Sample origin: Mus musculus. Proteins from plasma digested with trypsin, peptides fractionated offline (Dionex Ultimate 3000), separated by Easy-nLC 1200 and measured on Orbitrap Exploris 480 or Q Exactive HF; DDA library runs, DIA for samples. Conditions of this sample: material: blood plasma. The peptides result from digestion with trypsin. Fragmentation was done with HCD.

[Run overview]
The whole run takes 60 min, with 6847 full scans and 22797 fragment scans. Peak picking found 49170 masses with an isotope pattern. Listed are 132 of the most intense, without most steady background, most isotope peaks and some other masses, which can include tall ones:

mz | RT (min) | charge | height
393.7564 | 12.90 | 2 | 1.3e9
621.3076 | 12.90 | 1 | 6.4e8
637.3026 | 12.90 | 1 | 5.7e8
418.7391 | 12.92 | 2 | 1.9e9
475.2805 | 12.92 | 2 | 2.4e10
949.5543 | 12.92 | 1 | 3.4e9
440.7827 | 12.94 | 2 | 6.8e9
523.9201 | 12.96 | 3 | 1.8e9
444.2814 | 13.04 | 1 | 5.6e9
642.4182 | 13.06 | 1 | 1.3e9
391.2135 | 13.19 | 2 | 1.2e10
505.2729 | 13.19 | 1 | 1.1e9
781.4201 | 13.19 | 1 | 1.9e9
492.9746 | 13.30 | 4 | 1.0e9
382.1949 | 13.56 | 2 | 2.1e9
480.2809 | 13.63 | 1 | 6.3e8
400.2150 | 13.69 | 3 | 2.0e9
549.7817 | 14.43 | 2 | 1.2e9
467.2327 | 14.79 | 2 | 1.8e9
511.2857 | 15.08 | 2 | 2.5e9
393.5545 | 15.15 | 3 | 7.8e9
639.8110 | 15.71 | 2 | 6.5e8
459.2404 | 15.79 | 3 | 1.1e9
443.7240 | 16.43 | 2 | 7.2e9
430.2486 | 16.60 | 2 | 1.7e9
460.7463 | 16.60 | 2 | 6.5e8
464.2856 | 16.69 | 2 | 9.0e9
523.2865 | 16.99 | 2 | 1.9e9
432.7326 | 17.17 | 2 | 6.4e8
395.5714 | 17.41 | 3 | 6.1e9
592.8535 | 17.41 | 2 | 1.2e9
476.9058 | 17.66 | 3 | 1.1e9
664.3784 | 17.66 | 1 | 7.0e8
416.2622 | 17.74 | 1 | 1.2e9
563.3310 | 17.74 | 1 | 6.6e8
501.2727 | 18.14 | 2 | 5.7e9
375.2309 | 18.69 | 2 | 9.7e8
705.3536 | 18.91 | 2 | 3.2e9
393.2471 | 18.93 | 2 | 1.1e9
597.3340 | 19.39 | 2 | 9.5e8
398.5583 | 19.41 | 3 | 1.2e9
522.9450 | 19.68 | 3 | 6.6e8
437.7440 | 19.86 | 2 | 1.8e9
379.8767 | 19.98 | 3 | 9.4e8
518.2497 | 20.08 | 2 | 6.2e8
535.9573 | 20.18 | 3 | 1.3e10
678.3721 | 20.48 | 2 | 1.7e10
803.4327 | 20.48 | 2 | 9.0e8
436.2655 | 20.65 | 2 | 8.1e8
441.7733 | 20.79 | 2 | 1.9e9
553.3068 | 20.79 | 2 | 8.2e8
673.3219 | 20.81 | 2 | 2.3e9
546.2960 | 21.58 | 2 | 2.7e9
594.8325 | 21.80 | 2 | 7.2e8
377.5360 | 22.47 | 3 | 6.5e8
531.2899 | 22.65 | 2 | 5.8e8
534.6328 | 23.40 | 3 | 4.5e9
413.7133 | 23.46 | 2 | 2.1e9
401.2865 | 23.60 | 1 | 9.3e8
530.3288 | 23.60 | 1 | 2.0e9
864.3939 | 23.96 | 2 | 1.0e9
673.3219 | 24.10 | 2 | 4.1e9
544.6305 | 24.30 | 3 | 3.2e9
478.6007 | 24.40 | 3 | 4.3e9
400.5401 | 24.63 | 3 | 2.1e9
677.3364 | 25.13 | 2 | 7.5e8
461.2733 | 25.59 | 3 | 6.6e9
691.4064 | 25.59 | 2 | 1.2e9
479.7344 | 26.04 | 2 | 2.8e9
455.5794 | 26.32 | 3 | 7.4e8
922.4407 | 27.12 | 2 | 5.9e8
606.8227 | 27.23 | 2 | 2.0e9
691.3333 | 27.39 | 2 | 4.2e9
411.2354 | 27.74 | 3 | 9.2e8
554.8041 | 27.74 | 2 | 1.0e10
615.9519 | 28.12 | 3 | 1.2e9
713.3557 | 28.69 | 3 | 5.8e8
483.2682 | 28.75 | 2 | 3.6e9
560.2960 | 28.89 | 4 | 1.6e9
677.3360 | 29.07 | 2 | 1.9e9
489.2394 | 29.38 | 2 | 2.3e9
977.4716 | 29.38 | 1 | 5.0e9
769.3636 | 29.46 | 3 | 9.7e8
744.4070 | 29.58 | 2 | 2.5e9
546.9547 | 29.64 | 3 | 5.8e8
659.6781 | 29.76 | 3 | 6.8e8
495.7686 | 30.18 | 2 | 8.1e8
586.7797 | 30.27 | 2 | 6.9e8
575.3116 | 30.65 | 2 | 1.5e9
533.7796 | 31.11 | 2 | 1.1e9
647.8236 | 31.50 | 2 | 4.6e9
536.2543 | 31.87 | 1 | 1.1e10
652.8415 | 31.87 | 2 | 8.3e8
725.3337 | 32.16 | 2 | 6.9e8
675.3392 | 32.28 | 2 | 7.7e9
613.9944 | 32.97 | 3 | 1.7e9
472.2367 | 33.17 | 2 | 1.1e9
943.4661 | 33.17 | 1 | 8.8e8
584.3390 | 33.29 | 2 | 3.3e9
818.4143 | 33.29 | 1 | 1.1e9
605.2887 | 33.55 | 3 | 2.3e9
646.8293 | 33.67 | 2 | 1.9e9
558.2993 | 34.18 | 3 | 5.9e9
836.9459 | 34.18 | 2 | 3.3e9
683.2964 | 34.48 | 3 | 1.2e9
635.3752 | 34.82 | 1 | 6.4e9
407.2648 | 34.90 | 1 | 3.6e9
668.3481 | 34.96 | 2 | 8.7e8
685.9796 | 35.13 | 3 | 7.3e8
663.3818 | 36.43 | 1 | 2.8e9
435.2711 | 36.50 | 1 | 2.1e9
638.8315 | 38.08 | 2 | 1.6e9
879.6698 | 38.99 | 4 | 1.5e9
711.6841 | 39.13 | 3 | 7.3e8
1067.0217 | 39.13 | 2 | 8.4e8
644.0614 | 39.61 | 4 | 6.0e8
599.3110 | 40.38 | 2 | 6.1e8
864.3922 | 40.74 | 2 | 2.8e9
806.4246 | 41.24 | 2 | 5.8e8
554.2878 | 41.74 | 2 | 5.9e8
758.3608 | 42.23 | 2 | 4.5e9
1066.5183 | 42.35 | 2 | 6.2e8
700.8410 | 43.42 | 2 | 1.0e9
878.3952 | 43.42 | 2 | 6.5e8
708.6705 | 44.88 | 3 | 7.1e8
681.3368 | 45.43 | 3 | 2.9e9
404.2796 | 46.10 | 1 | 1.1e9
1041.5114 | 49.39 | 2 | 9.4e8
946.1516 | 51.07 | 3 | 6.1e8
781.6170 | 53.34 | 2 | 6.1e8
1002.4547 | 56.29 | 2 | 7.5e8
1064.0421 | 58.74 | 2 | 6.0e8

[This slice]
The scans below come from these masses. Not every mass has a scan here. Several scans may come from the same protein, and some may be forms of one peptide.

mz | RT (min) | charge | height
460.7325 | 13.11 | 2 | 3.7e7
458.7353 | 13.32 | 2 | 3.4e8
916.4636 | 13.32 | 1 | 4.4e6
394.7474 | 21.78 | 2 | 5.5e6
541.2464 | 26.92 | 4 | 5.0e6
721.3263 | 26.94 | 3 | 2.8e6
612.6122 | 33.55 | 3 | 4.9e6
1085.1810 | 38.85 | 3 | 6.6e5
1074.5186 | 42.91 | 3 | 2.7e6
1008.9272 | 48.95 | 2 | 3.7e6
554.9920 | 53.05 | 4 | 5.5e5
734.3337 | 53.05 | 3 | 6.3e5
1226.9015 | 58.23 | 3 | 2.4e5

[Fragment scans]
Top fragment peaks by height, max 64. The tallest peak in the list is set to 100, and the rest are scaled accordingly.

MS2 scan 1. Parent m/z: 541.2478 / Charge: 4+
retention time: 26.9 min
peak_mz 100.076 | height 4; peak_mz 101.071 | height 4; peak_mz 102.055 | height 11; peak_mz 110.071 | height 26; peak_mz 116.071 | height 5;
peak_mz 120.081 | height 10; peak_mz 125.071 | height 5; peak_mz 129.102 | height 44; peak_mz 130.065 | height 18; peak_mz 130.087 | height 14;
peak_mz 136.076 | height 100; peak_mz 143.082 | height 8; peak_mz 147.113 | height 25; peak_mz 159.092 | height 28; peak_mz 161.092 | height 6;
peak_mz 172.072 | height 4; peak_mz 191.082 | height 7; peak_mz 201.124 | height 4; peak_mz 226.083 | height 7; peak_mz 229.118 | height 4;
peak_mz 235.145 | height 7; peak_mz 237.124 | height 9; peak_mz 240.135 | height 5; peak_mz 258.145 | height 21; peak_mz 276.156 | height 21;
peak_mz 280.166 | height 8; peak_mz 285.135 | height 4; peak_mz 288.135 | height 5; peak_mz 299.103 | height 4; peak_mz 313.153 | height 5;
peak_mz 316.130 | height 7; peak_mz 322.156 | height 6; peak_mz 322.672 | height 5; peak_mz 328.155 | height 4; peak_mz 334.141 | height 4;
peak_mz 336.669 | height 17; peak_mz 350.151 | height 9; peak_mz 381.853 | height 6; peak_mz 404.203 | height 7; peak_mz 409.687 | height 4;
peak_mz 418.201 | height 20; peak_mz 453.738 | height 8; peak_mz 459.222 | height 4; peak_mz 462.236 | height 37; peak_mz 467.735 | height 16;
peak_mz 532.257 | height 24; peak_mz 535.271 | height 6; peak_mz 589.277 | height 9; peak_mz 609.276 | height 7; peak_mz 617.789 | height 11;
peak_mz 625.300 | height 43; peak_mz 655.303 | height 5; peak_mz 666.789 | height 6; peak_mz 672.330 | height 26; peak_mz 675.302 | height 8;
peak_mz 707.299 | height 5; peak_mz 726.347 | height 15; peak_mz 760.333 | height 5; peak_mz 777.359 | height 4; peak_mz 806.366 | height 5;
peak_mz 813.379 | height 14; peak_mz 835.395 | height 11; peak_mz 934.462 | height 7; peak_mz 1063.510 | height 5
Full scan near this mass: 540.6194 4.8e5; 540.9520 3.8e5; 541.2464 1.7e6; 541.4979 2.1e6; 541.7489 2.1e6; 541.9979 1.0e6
Assignments:
147.113 → y1 +K
276.156 → y2 +E
462.236 → y3 +W
625.300 → y4 +Y
313.153 → y4^2+
726.347 → y5 +T
813.379 → y6 +S
535.271 → b4
672.330 → b5 +H
336.669 → b5^2+
835.395 → b6 +Y
418.201 → b6^2+
934.462 → b7 +V
467.735 → b7^2+
1063.510 → b8 +E
532.257 → b8^2+
589.277 → b9^2+ +N
617.789 → b10^2+ +G
675.302 → b11^2+ +D
129.102 → y1-H2O
130.087 → y1-NH3
258.145 → y2-H2O
655.303 → b5-NH3
328.155 → b5-NH3^2+
409.687 → b6-NH3^2+
459.222 → b7-NH3^2+
609.276 → b10-NH3^2+
666.789 → b11-NH3^2+
760.333 → b13-H2O^2+
172.072 → int. NG
201.124 → int. VE-CO
229.118 → int. VE
285.135 → int. FH
288.135 → int. WE-CO
316.130 → int. WE
322.156 → int. YW-CO
350.151 → int. YW
102.055 → immonium E
110.071 → immonium H
120.081 → immonium F
136.076 → immonium Y
159.092 → immonium W
First choice: KC[Carbamidomethyl]VFHYVENGDSTYWEK
P(correct): 0.99
Next best: none found
Protein: a variant or close relative of Complement factor H (Cfh, P06909)

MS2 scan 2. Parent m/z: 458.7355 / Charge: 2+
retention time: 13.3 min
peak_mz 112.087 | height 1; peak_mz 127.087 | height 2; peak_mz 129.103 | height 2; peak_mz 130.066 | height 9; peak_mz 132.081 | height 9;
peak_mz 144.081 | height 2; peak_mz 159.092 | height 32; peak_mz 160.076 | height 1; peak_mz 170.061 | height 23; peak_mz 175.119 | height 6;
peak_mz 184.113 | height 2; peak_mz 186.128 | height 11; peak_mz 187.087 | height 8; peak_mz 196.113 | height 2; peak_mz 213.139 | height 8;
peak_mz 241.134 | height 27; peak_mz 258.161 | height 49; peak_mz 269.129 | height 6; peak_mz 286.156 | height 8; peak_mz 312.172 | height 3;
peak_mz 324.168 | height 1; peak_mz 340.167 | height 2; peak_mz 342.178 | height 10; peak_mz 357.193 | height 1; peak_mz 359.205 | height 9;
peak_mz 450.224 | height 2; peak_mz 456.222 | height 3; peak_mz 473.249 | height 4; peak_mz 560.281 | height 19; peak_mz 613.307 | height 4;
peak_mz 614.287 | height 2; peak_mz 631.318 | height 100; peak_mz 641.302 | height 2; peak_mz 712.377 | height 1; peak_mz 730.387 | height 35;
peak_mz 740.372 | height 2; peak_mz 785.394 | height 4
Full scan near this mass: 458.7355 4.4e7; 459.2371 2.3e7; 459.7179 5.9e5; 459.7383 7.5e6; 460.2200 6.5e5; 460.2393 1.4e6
Assignments:
175.119 → y1 +R
359.205 → y3 +PS
473.249 → y4 +N
560.281 → y5 +S
631.318 → y6 +A
730.387 → y7 +V
286.156 → b2 +WV
357.193 → b3 +A
342.178 → y3-NH3
456.222 → y4-NH3
613.307 → y6-H2O
614.287 → y6-NH3
712.377 → y7-H2O
258.161 → a2
450.224 → prec-NH3^2+
112.087 → immonium R-NH3
159.092 → immonium W
First choice: WVASNPSR
P(correct): 0.99
Next best: none found
Protein: Complement factor H (Cfh, P06909)

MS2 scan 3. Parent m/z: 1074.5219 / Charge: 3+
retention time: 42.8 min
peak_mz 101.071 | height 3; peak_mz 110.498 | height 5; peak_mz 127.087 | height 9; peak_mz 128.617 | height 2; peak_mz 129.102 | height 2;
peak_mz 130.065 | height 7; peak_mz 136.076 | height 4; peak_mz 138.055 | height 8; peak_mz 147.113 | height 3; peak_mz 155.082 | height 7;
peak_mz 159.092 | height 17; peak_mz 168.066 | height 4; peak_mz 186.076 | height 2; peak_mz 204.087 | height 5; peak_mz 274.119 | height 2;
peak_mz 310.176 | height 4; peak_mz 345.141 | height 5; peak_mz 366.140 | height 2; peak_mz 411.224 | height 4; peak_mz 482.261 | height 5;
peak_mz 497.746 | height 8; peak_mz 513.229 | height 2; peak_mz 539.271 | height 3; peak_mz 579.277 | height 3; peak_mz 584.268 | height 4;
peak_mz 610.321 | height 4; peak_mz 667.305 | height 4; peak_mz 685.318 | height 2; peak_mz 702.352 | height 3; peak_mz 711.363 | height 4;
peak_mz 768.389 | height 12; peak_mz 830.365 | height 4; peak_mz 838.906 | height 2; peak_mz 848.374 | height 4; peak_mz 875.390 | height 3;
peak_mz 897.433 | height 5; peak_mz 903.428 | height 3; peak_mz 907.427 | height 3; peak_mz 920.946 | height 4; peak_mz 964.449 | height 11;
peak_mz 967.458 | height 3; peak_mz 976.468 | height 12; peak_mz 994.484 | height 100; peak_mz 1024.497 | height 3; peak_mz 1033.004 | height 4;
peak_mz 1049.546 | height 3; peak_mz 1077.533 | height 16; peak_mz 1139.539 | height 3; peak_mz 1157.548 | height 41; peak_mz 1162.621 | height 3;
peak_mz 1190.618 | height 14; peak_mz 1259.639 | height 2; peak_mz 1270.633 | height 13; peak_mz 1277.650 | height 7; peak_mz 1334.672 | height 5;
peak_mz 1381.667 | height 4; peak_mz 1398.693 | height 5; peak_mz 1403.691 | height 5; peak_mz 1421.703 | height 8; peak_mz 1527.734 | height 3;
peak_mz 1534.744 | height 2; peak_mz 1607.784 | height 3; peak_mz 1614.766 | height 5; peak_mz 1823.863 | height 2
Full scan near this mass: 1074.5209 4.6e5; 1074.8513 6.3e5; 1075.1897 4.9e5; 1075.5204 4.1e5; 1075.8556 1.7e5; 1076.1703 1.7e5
Assignments:
147.113 → y1 +K
310.176 → y2 +Y
411.224 → y3 +T
482.261 → y4 +A
610.321 → y5 +Q
711.363 → y6 +T
768.389 → y7 +G
897.433 → y8 +E
994.484 → y9 +P
497.746 → y9^2+
1157.548 → y10 +Y
579.277 → y10^2+
1270.633 → y11 +L
1398.693 → y12 +Q
1527.734 → y13 +E
1614.766 → y14 +S
155.082 → b2 +GP
964.449 → b9
1077.533 → b10 +I
539.271 → b10^2+
1190.618 → b11 +L
1277.650 → b12 +S
1334.672 → b13 +G
1421.703 → b14 +S
1607.784 → b15 +W
1823.863 → b17 +SE
976.468 → b18^2+ +Q
1033.004 → b19^2+ +L
129.102 → y1-H2O
1139.539 → y10-H2O
1381.667 → y12-NH3
1259.639 → b12-H2O
1403.691 → b14-H2O
702.352 → b14-H2O^2+
838.906 → b16-H2O^2+
903.428 → b17-H2O^2+
967.458 → b18-H2O^2+
1024.497 → b19-NH3^2+
127.087 → a2
1162.621 → a11
274.119 → int. SW
345.141 → int. SEQ
513.229 → int. PEGTQ
584.268 → int. PEGTQA
101.071 → immonium Q
136.076 → immonium Y
159.092 → immonium W
First choice: GPPPRENSEILSGSWSEQLYPEGTQATYK
P(correct): 0.99
Next best: none found
Protein: Complement factor H (Cfh, P06909)

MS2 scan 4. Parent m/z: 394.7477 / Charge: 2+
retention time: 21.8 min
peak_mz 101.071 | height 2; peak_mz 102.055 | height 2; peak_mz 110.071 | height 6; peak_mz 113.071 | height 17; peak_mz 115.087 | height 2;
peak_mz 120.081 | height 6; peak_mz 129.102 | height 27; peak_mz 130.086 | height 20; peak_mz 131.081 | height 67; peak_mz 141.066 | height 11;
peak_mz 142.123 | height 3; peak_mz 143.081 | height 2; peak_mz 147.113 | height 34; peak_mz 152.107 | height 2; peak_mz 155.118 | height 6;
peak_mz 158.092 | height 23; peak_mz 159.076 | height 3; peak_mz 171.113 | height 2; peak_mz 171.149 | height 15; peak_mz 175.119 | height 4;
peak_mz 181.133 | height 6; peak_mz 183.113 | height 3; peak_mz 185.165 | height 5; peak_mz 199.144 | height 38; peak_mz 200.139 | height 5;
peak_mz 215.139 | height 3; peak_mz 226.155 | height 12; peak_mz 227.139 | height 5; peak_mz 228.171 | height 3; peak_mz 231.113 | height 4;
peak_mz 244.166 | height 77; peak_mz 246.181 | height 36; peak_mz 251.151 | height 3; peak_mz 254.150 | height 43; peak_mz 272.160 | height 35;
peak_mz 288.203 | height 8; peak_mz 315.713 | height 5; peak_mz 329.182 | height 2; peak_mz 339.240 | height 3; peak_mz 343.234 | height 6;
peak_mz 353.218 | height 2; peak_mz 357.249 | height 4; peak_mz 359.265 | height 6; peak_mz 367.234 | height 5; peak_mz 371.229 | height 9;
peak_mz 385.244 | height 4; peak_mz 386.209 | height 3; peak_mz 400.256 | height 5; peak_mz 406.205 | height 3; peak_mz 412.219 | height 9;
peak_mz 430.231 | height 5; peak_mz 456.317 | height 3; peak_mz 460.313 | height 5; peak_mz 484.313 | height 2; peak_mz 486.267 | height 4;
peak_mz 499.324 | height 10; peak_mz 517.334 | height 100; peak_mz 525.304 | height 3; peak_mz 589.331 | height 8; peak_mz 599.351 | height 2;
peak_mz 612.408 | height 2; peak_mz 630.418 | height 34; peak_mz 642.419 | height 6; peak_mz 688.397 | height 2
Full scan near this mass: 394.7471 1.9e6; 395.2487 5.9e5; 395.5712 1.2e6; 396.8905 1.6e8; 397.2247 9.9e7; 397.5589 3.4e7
Assignments:
147.113 → y1 +K
246.181 → y2 +V
359.265 → y3 +I
460.313 → y4 +T
517.334 → y5 +G
630.418 → y6 +L
315.713 → y6^2+
159.076 → b1 +[Carbamidomethyl]-T
272.160 → b2 +L
329.182 → b3 +G
430.231 → b4 +T
129.102 → y1-H2O
130.086 → y1-NH3
228.171 → y2-H2O
499.324 → y5-H2O
612.408 → y6-H2O
254.150 → b2-H2O
412.219 → b4-H2O
525.304 → b5-H2O
131.081 → a1
244.166 → a2
171.113 → int. LG
215.139 → int. TI
371.229 → int. GTIV
385.244 → int. LGTI
First choice: [Carbamidomethyl]-TLGTIVK
P(correct): 0.90
Next best: none found
Protein: Complement factor H (Cfh, P06909)

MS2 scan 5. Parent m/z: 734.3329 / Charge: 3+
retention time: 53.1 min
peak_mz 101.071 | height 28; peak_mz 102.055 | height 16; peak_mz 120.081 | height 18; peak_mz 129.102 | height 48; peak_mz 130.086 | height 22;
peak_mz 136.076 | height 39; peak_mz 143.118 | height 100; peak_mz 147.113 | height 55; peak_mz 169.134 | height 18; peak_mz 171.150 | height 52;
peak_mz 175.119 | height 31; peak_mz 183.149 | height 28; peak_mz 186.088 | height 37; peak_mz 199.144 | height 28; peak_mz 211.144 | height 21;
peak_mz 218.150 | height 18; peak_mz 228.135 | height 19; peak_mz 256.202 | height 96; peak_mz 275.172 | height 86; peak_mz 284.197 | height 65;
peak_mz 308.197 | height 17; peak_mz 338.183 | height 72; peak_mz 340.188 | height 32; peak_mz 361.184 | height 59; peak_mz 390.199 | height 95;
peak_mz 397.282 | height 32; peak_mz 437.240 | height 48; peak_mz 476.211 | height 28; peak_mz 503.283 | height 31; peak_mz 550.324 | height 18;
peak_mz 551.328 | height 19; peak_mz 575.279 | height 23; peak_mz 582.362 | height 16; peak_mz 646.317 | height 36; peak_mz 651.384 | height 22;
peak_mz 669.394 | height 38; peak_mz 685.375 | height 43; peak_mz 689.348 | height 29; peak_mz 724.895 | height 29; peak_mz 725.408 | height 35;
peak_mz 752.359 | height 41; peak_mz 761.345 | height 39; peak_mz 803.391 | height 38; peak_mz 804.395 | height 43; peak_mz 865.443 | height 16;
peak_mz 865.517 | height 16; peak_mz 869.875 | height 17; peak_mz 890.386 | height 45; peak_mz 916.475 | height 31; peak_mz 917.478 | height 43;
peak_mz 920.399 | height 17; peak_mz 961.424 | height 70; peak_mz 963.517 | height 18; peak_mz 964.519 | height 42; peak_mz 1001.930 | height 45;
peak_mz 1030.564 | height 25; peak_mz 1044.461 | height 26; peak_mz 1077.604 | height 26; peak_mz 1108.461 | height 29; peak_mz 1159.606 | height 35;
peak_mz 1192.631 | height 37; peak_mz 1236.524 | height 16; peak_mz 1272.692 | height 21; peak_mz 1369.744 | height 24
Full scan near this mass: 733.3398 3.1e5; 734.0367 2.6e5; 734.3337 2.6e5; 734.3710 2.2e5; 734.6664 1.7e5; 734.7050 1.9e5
Assignments:
175.119 → y1 +R
338.183 → y2 +Y
752.359 → y6
865.443 → y7 +L
869.875 → y14^2+
920.399 → y15^2+ +T
1001.930 → y16^2+ +Y
199.144 → b2 +VV
171.150 → a2
101.071 → immonium Q
102.055 → immonium E
136.076 → immonium Y
First choice: VVYTC[Carbamidomethyl]DDGYQLLGEIDYR with a sodium ion in place of a proton (+21.982 Da); the site is not settled
P(correct): 0.40
Next best: none found
Protein: Complement factor H (Cfh, P06909), if the peptide is right

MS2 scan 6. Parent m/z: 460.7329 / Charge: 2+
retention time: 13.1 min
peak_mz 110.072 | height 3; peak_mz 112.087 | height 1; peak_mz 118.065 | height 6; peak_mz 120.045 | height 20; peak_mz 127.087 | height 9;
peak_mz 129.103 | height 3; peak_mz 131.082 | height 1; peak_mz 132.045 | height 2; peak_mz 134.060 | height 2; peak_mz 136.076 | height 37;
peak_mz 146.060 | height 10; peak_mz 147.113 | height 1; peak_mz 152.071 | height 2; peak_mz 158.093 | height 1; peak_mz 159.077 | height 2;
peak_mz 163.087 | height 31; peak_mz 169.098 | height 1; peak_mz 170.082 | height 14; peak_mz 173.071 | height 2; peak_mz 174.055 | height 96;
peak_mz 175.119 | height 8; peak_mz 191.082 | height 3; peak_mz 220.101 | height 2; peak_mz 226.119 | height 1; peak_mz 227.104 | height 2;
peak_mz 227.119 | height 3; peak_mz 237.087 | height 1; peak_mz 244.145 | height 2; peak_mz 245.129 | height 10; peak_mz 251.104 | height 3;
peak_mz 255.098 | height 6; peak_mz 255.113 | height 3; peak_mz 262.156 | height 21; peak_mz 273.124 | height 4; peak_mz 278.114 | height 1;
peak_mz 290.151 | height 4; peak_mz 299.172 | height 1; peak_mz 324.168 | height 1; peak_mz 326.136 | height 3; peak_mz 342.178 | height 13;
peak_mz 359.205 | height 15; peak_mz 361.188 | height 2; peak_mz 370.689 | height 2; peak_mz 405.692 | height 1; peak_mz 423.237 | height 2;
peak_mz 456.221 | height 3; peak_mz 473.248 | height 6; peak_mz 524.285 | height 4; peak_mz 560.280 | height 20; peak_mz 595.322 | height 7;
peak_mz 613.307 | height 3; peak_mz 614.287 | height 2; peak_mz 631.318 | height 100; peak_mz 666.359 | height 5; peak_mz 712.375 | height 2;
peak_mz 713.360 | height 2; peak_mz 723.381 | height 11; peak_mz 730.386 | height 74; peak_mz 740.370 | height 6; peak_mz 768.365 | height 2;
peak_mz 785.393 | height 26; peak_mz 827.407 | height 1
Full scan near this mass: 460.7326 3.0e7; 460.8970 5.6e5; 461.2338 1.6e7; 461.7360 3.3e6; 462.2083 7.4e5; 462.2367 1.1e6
Compared with scan 2, the neutral mass is about 3.99 Da heavier. The peaks in common include that scan's y1, y3, y4, y5, y6 and y7. Moved by the same mass: scan 2's b2 to 290.151, b3 to 361.188.
Assignments:
175.119 → y1 +R
359.205 → y3 +PS
473.248 → y4 +N
560.280 → y5 +S
631.318 → y6 +A
730.386 → y7 +V
290.151 → b2 +W[Trp->Kynurenin]V
361.188 → b3 +A
158.093 → y1-NH3
342.178 → y3-NH3
456.221 → y4-NH3
613.307 → y6-H2O
614.287 → y6-NH3
712.375 → y7-H2O
713.360 → y7-NH3
163.087 → a1
131.082 → int. AS-CO
159.077 → int. AS
112.087 → immonium R-NH3
First choice: W[Trp->Kynurenin]VASNPSR
P(correct): 0.90
Next best: none found
Protein: Complement factor H (Cfh, P06909)

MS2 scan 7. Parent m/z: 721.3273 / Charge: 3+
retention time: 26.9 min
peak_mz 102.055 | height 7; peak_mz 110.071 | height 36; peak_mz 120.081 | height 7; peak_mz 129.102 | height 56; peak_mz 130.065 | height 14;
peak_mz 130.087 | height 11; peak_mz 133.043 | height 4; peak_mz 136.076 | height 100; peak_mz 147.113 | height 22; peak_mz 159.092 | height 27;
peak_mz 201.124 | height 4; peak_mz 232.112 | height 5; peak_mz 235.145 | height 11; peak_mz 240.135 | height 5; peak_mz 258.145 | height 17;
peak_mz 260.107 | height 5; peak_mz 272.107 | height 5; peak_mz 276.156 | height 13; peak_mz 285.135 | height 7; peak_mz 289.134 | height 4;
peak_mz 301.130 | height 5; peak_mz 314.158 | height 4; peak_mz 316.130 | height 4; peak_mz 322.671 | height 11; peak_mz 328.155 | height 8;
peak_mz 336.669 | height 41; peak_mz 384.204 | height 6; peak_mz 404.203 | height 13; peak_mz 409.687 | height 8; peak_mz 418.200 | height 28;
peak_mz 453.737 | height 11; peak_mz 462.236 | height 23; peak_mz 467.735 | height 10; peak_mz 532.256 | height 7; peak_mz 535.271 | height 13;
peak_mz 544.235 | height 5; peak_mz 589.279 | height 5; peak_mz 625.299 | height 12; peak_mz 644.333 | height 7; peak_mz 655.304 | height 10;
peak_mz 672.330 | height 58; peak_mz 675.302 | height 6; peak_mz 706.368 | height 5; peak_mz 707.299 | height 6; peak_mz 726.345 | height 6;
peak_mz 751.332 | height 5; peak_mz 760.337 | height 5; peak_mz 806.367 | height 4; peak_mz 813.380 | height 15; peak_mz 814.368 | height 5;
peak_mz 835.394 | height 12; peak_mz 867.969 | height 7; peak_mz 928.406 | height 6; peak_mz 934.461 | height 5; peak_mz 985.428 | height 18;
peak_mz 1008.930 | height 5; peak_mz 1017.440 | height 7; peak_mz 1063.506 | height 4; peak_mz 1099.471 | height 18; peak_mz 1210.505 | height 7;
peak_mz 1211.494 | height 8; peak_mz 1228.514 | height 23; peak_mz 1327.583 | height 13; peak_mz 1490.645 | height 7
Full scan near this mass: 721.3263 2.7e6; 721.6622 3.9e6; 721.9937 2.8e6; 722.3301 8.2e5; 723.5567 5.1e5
Same neutral mass as scan 1, at another charge and at about the same time. The peaks in common include that scan's b9^2+, b11^2+, y1, y2, y3, y4, y5 and y6.
Assignments:
147.113 → y1 +K
276.156 → y2 +E
462.236 → y3 +W
625.299 → y4 +Y
726.345 → y5 +T
813.380 → y6 +S
928.406 → y7 +D
985.428 → y8 +G
1099.471 → y9 +N
1228.514 → y10 +E
1327.583 → y11 +V
1490.645 → y12 +Y
1017.440 → y16^2+
289.134 → b2 +KC[Carbamidomethyl]
535.271 → b4 +VF
672.330 → b5 +H
336.669 → b5^2+
835.394 → b6 +Y
418.200 → b6^2+
934.461 → b7 +V
467.735 → b7^2+
1063.506 → b8 +E
532.256 → b8^2+
589.279 → b9^2+ +N
675.302 → b11^2+ +GD
129.102 → y1-H2O
130.087 → y1-NH3
258.145 → y2-H2O
1210.505 → y10-H2O
1211.494 → y10-NH3
1008.930 → y16-NH3^2+
272.107 → b2-NH3
655.304 → b5-NH3
328.155 → b5-NH3^2+
409.687 → b6-NH3^2+
760.337 → b13-H2O^2+
644.333 → a5
232.112 → int. C[Carbamidomethyl]V-CO
260.107 → int. C[Carbamidomethyl]V
285.135 → int. FH
301.130 → int. HY
316.130 → int. WE
384.204 → int. VFH
544.235 → int. C[Carbamidomethyl]VFH
102.055 → immonium E
110.071 → immonium H
120.081 → immonium F
133.043 → immonium C(cam)
136.076 → immonium Y
159.092 → immonium W
First choice: KC[Carbamidomethyl]VFHYVENGDSTYWEK
P(correct): 0.99
Next best: none found
Protein: a variant or close relative of Complement factor H (Cfh, P06909)

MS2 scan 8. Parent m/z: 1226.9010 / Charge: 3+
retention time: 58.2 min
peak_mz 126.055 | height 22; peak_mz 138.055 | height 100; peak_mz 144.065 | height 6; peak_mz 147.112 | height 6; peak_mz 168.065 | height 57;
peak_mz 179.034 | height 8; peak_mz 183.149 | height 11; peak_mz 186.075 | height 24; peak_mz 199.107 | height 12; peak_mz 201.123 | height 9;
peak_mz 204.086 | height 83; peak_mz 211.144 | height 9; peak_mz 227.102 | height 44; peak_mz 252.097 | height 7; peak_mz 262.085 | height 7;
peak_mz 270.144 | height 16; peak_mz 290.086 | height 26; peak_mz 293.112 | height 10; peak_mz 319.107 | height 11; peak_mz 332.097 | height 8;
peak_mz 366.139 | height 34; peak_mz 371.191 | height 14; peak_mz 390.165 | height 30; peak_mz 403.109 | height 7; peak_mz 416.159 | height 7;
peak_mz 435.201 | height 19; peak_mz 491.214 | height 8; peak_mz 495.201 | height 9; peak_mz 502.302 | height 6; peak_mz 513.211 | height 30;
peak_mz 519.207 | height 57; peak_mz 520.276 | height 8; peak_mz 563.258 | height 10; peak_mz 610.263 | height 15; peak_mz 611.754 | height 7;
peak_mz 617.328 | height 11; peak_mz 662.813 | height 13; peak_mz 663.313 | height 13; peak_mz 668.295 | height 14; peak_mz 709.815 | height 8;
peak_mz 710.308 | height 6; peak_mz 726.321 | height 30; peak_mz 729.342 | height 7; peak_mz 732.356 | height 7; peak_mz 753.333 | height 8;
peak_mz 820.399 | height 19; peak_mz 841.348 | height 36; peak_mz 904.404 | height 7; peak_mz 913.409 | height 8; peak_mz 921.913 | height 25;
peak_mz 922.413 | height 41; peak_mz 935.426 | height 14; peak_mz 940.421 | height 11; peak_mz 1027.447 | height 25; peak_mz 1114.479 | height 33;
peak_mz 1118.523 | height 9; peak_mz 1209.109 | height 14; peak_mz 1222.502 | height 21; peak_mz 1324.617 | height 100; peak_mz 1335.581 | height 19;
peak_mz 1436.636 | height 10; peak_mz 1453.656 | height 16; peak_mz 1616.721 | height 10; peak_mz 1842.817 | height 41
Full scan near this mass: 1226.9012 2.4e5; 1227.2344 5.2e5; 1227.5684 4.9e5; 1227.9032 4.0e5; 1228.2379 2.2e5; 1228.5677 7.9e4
Assignments:
147.112 → y1 +K
435.201 → y3 +C[Carbamidomethyl]Q
563.258 → y4 +Q
726.321 → y5 +Y
841.348 → y6 +D
940.421 → y7 +V
1027.447 → y8 +S
1114.479 → y9 +S
1324.617 → y11 +PL
662.813 → y11^2+
1453.656 → y12 +E
1616.721 → y13 +Y
1842.817 → y15 +PE
921.913 → y15^2+
262.085 → b2 +TC[Carbamidomethyl]
319.107 → b3 +G
416.159 → b4 +P
513.211 → b5 +P
610.263 → b6 +P
820.399 → b8 +PI
935.426 → b9 +D
1222.502 → b12 +N[Deamidated]GD
1335.581 → b13 +I
1436.636 → b14 +T
922.413 → y7-H2O
495.201 → b5-H2O
183.149 → int. PI-CO
199.107 → int. PE-CO
201.123 → int. SL
211.144 → int. PI
227.102 → int. PE
293.112 → int. EY
390.165 → int. PEY
403.109 → int. DN[Deamidated]GD
502.302 → int. PPPPI
519.207 → int. PEYE
520.276 → int. PPPID
617.328 → int. PPPPID
729.342 → int. PEYEPL
663.313 → y11^2+ iso1
First choice: TC[Carbamidomethyl]GPPPPIDN[Deamidated]GDITSLSLPEYEPLSSVDYQC[Carbamidomethyl]QK
P(correct): 0.95
Next best: none found
Protein: a variant or close relative of Complement factor H (Cfh, P06909)

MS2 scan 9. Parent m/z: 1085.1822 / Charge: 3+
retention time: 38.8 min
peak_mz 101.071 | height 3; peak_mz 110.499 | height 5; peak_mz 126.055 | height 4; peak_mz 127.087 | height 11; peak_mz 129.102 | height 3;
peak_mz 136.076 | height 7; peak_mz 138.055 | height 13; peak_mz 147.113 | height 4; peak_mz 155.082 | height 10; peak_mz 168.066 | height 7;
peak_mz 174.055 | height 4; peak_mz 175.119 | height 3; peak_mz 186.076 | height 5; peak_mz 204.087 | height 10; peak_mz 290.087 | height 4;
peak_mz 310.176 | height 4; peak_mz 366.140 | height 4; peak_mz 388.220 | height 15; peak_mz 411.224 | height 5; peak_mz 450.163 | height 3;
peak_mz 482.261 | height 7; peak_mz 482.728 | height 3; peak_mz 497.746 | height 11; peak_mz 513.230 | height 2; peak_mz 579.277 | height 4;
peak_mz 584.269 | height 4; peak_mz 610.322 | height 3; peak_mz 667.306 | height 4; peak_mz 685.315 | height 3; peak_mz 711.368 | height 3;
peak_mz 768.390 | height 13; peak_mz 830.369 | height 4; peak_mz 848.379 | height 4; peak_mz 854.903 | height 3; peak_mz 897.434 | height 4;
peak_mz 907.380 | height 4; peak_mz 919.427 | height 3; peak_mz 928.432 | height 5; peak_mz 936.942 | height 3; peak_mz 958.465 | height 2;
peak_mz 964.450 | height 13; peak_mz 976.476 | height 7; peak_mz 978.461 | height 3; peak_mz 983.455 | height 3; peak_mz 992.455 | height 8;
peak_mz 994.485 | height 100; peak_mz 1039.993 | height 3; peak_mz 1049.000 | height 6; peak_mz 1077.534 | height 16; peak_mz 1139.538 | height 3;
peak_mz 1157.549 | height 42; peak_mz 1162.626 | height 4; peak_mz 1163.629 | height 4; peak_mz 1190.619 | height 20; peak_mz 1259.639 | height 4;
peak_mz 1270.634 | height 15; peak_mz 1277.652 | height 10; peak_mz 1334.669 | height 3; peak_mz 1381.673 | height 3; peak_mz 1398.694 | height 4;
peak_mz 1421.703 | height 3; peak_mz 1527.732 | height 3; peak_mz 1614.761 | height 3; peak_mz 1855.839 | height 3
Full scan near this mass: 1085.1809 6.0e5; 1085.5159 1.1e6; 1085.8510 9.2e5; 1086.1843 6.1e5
Against scan 3, the neutral mass is about 31.98 Da heavier. The peaks in common include that scan's y9, y9^2+, y10, y10^2+, y11, y12, y13 and y14. Moved by the same mass, divided by the ion's charge: scan 3's b17 to 1855.839, b18^2+ to 992.455, b19^2+ to 1049.000.
Assignments:
147.113 → y1 +K
310.176 → y2 +Y
411.224 → y3 +T
482.261 → y4 +A
610.322 → y5 +Q
711.368 → y6 +T
768.390 → y7 +G
897.434 → y8 +E
994.485 → y9 +P
497.746 → y9^2+
1157.549 → y10 +Y
579.277 → y10^2+
1270.634 → y11 +L
1398.694 → y12 +Q
1527.732 → y13 +E
1614.761 → y14 +S
155.082 → b2 +GP
964.450 → b9
482.728 → b9^2+
1077.534 → b10 +I
1190.619 → b11 +L
1277.652 → b12 +S
1334.669 → b13 +G
1421.703 → b14 +S
1855.839 → b17 +W[Dioxidation]SE
928.432 → b17^2+
992.455 → b18^2+ +Q
1049.000 → b19^2+ +L
129.102 → y1-H2O
976.476 → y9-H2O
1139.538 → y10-H2O
1381.673 → y12-NH3
1259.639 → b12-H2O
854.903 → b16-H2O^2+
919.427 → b17-H2O^2+
983.455 → b18-H2O^2+
1039.993 → b19-H2O^2+
127.087 → a2
1162.626 → a11
450.163 → int. SGSW[Dioxidation]
513.230 → int. PEGTQ
584.269 → int. PEGTQA
101.071 → immonium Q
136.076 → immonium Y
1163.629 → a11 iso1
First choice: GPPPRENSEILSGSW[Dioxidation]SEQLYPEGTQATYK
P(correct): 0.90
Next best: none found
Protein: Complement factor H (Cfh, P06909)

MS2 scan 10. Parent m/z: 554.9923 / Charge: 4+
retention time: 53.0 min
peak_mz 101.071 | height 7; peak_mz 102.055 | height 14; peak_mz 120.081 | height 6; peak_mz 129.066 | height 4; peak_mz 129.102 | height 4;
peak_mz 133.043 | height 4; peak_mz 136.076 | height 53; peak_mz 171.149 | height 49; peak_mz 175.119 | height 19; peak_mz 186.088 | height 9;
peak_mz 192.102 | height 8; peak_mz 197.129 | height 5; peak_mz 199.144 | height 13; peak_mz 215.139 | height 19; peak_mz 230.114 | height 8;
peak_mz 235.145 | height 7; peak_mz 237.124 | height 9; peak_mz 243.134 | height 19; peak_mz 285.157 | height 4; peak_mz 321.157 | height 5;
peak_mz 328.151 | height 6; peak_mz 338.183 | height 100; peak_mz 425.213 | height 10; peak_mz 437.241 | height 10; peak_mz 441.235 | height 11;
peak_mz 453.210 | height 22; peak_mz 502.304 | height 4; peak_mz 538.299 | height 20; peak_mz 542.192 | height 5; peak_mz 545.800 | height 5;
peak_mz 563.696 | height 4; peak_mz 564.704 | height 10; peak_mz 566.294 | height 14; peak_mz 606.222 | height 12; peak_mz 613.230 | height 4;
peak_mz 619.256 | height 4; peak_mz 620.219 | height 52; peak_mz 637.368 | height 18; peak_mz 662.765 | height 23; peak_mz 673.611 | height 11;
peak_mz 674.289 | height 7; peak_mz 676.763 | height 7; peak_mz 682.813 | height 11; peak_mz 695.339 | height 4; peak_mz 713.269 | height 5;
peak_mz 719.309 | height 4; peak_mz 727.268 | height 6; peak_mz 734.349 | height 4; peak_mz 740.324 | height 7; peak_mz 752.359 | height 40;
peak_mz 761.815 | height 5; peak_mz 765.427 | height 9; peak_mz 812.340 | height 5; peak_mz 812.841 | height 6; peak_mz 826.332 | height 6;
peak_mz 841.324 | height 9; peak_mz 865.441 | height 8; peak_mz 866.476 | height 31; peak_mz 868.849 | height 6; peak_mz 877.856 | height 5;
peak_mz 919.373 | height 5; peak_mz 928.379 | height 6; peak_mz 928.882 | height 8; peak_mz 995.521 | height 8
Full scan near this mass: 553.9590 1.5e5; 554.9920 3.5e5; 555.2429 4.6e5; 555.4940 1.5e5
Assignments:
175.119 → y1 +R
338.183 → y2 +Y
453.210 → y3 +D
566.294 → y4 +I
695.339 → y5 +E
752.359 → y6 +G
865.441 → y7 +L
740.324 → y12^2+
877.856 → y14^2+ +C[Carbamidomethyl]D
928.379 → y15^2+ +T
199.144 → b2 +VV
321.157 → y2-NH3
734.349 → y6-H2O
868.849 → y14-H2O^2+
919.373 → y15-H2O^2+
171.149 → a2
215.139 → int. EI-CO
243.134 → int. EI
101.071 → immonium Q
102.055 → immonium E
133.043 → immonium C(cam)
136.076 → immonium Y
928.882 → y15^2+ iso1
First choice: VVYTC[Carbamidomethyl]DDGYQLLGEIDYR and a calcium ion in place of two protons (+37.947 Da), position not fixed by the fragments
P(correct): 0.90
Next best: none found
Protein: Complement factor H (Cfh, P06909)

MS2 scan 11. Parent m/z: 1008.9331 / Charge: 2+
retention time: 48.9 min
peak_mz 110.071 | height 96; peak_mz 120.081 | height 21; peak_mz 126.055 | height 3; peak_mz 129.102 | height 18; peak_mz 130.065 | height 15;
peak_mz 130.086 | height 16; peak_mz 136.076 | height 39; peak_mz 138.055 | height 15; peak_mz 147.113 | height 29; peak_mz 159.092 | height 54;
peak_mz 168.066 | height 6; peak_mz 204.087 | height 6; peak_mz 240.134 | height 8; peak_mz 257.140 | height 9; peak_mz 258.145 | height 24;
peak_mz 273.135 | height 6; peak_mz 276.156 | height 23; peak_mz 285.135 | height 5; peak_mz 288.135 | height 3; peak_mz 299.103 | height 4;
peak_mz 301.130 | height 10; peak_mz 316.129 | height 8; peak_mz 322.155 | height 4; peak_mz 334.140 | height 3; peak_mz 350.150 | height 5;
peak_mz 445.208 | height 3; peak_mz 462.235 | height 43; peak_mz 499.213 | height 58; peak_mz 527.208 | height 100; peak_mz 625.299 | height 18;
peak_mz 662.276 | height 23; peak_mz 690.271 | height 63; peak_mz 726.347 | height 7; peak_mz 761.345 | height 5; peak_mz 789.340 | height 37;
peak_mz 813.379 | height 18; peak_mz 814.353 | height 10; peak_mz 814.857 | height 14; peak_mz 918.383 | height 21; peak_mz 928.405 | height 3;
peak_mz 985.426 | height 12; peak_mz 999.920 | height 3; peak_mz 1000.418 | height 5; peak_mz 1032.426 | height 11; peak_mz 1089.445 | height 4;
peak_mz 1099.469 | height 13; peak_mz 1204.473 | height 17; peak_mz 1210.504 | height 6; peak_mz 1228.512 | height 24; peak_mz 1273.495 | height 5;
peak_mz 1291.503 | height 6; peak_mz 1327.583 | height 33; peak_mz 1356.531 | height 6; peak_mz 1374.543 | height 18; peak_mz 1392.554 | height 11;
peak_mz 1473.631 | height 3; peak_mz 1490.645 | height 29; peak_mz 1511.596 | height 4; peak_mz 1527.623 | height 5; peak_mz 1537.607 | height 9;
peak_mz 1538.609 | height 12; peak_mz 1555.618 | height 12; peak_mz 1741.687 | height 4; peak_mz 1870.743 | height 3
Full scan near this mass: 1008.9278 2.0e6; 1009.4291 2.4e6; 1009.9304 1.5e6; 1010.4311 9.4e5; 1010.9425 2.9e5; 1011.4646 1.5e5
Assignments:
147.113 → y1 +K
276.156 → y2 +E
462.235 → y3 +W
625.299 → y4 +Y
726.347 → y5 +T
813.379 → y6 +S
928.405 → y7 +D
985.426 → y8 +G
1099.469 → y9 +N
1228.512 → y10 +E
1327.583 → y11 +V
1490.645 → y12 +Y
814.353 → y13^2+ +H
527.208 → b4
690.271 → b5 +Y
789.340 → b6 +V
918.383 → b7 +E
1032.426 → b8 +N
1089.445 → b9 +G
1204.473 → b10 +D
1291.503 → b11 +S
1392.554 → b12 +T
1555.618 → b13 +Y
1741.687 → b14 +W
1870.743 → b15 +E
129.102 → y1-H2O
130.086 → y1-NH3
258.145 → y2-H2O
445.208 → y3-NH3
1210.504 → y10-H2O
1473.631 → y12-NH3
1273.495 → b11-H2O
1374.543 → b12-H2O
1537.607 → b13-H2O
499.213 → a4
662.276 → a5
761.345 → a6
1527.623 → a13
999.920 → prec-H2O^2+
1000.418 → prec-NH3^2+
257.140 → int. FH-CO
273.135 → int. HY-CO
285.135 → int. FH
288.135 → int. WE-CO
301.130 → int. HY
316.129 → int. WE
322.155 → int. YW-CO
350.150 → int. YW
110.071 → immonium H
120.081 → immonium F
136.076 → immonium Y
159.092 → immonium W
814.857 → y13^2+ iso1
1538.609 → b13-H2O iso1
First choice: C[Pyro-carbamidomethyl]VFHYVENGDSTYWEK
P(correct): 0.40
Next best: none found
Protein: a variant or close relative of Complement factor H (Cfh, P06909), if the peptide is right

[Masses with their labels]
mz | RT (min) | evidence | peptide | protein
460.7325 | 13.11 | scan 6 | W[Trp->Kynurenin]VASNPSR | Cfh
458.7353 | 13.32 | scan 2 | WVASNPSR | Cfh
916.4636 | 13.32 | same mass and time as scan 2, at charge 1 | WVASNPSR | Cfh
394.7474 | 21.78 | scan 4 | [Carbamidomethyl]-TLGTIVK | Cfh
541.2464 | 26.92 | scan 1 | KC[Carbamidomethyl]VFHYVENGDSTYWEK | a variant or close relative of Cfh
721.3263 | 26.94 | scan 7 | KC[Carbamidomethyl]VFHYVENGDSTYWEK | a variant or close relative of Cfh
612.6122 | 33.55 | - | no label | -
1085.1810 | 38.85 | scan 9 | GPPPRENSEILSGSW[Dioxidation]SEQLYPEGTQATYK | Cfh
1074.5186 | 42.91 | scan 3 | GPPPRENSEILSGSWSEQLYPEGTQATYK | Cfh
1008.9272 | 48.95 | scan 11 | C[Pyro-carbamidomethyl]VFHYVENGDSTYWEK (only a guess) | a variant or close relative of Cfh, if the peptide is right
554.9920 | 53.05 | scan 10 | VVYTC[Carbamidomethyl]DDGYQLLGEIDYR with a calcium ion in place of two protons (+37.947 Da); the site is not settled | Cfh
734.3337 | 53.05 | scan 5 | VVYTC[Carbamidomethyl]DDGYQLLGEIDYR with a sodium ion in place of a proton (+21.982 Da) (unlocalised) (only a guess) | Cfh, if the peptide is right
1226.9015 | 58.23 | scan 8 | TC[Carbamidomethyl]GPPPPIDN[Deamidated]GDITSLSLPEYEPLSSVDYQC[Carbamidomethyl]QK | a variant or close relative of Cfh

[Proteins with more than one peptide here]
- Scans 1, 2, 3, 4, 6, 7, 8, 9 and 10: 6 peptides of Complement factor H (Cfh, P06909) or of its close relatives. Scans 5 and 11 may belong here too.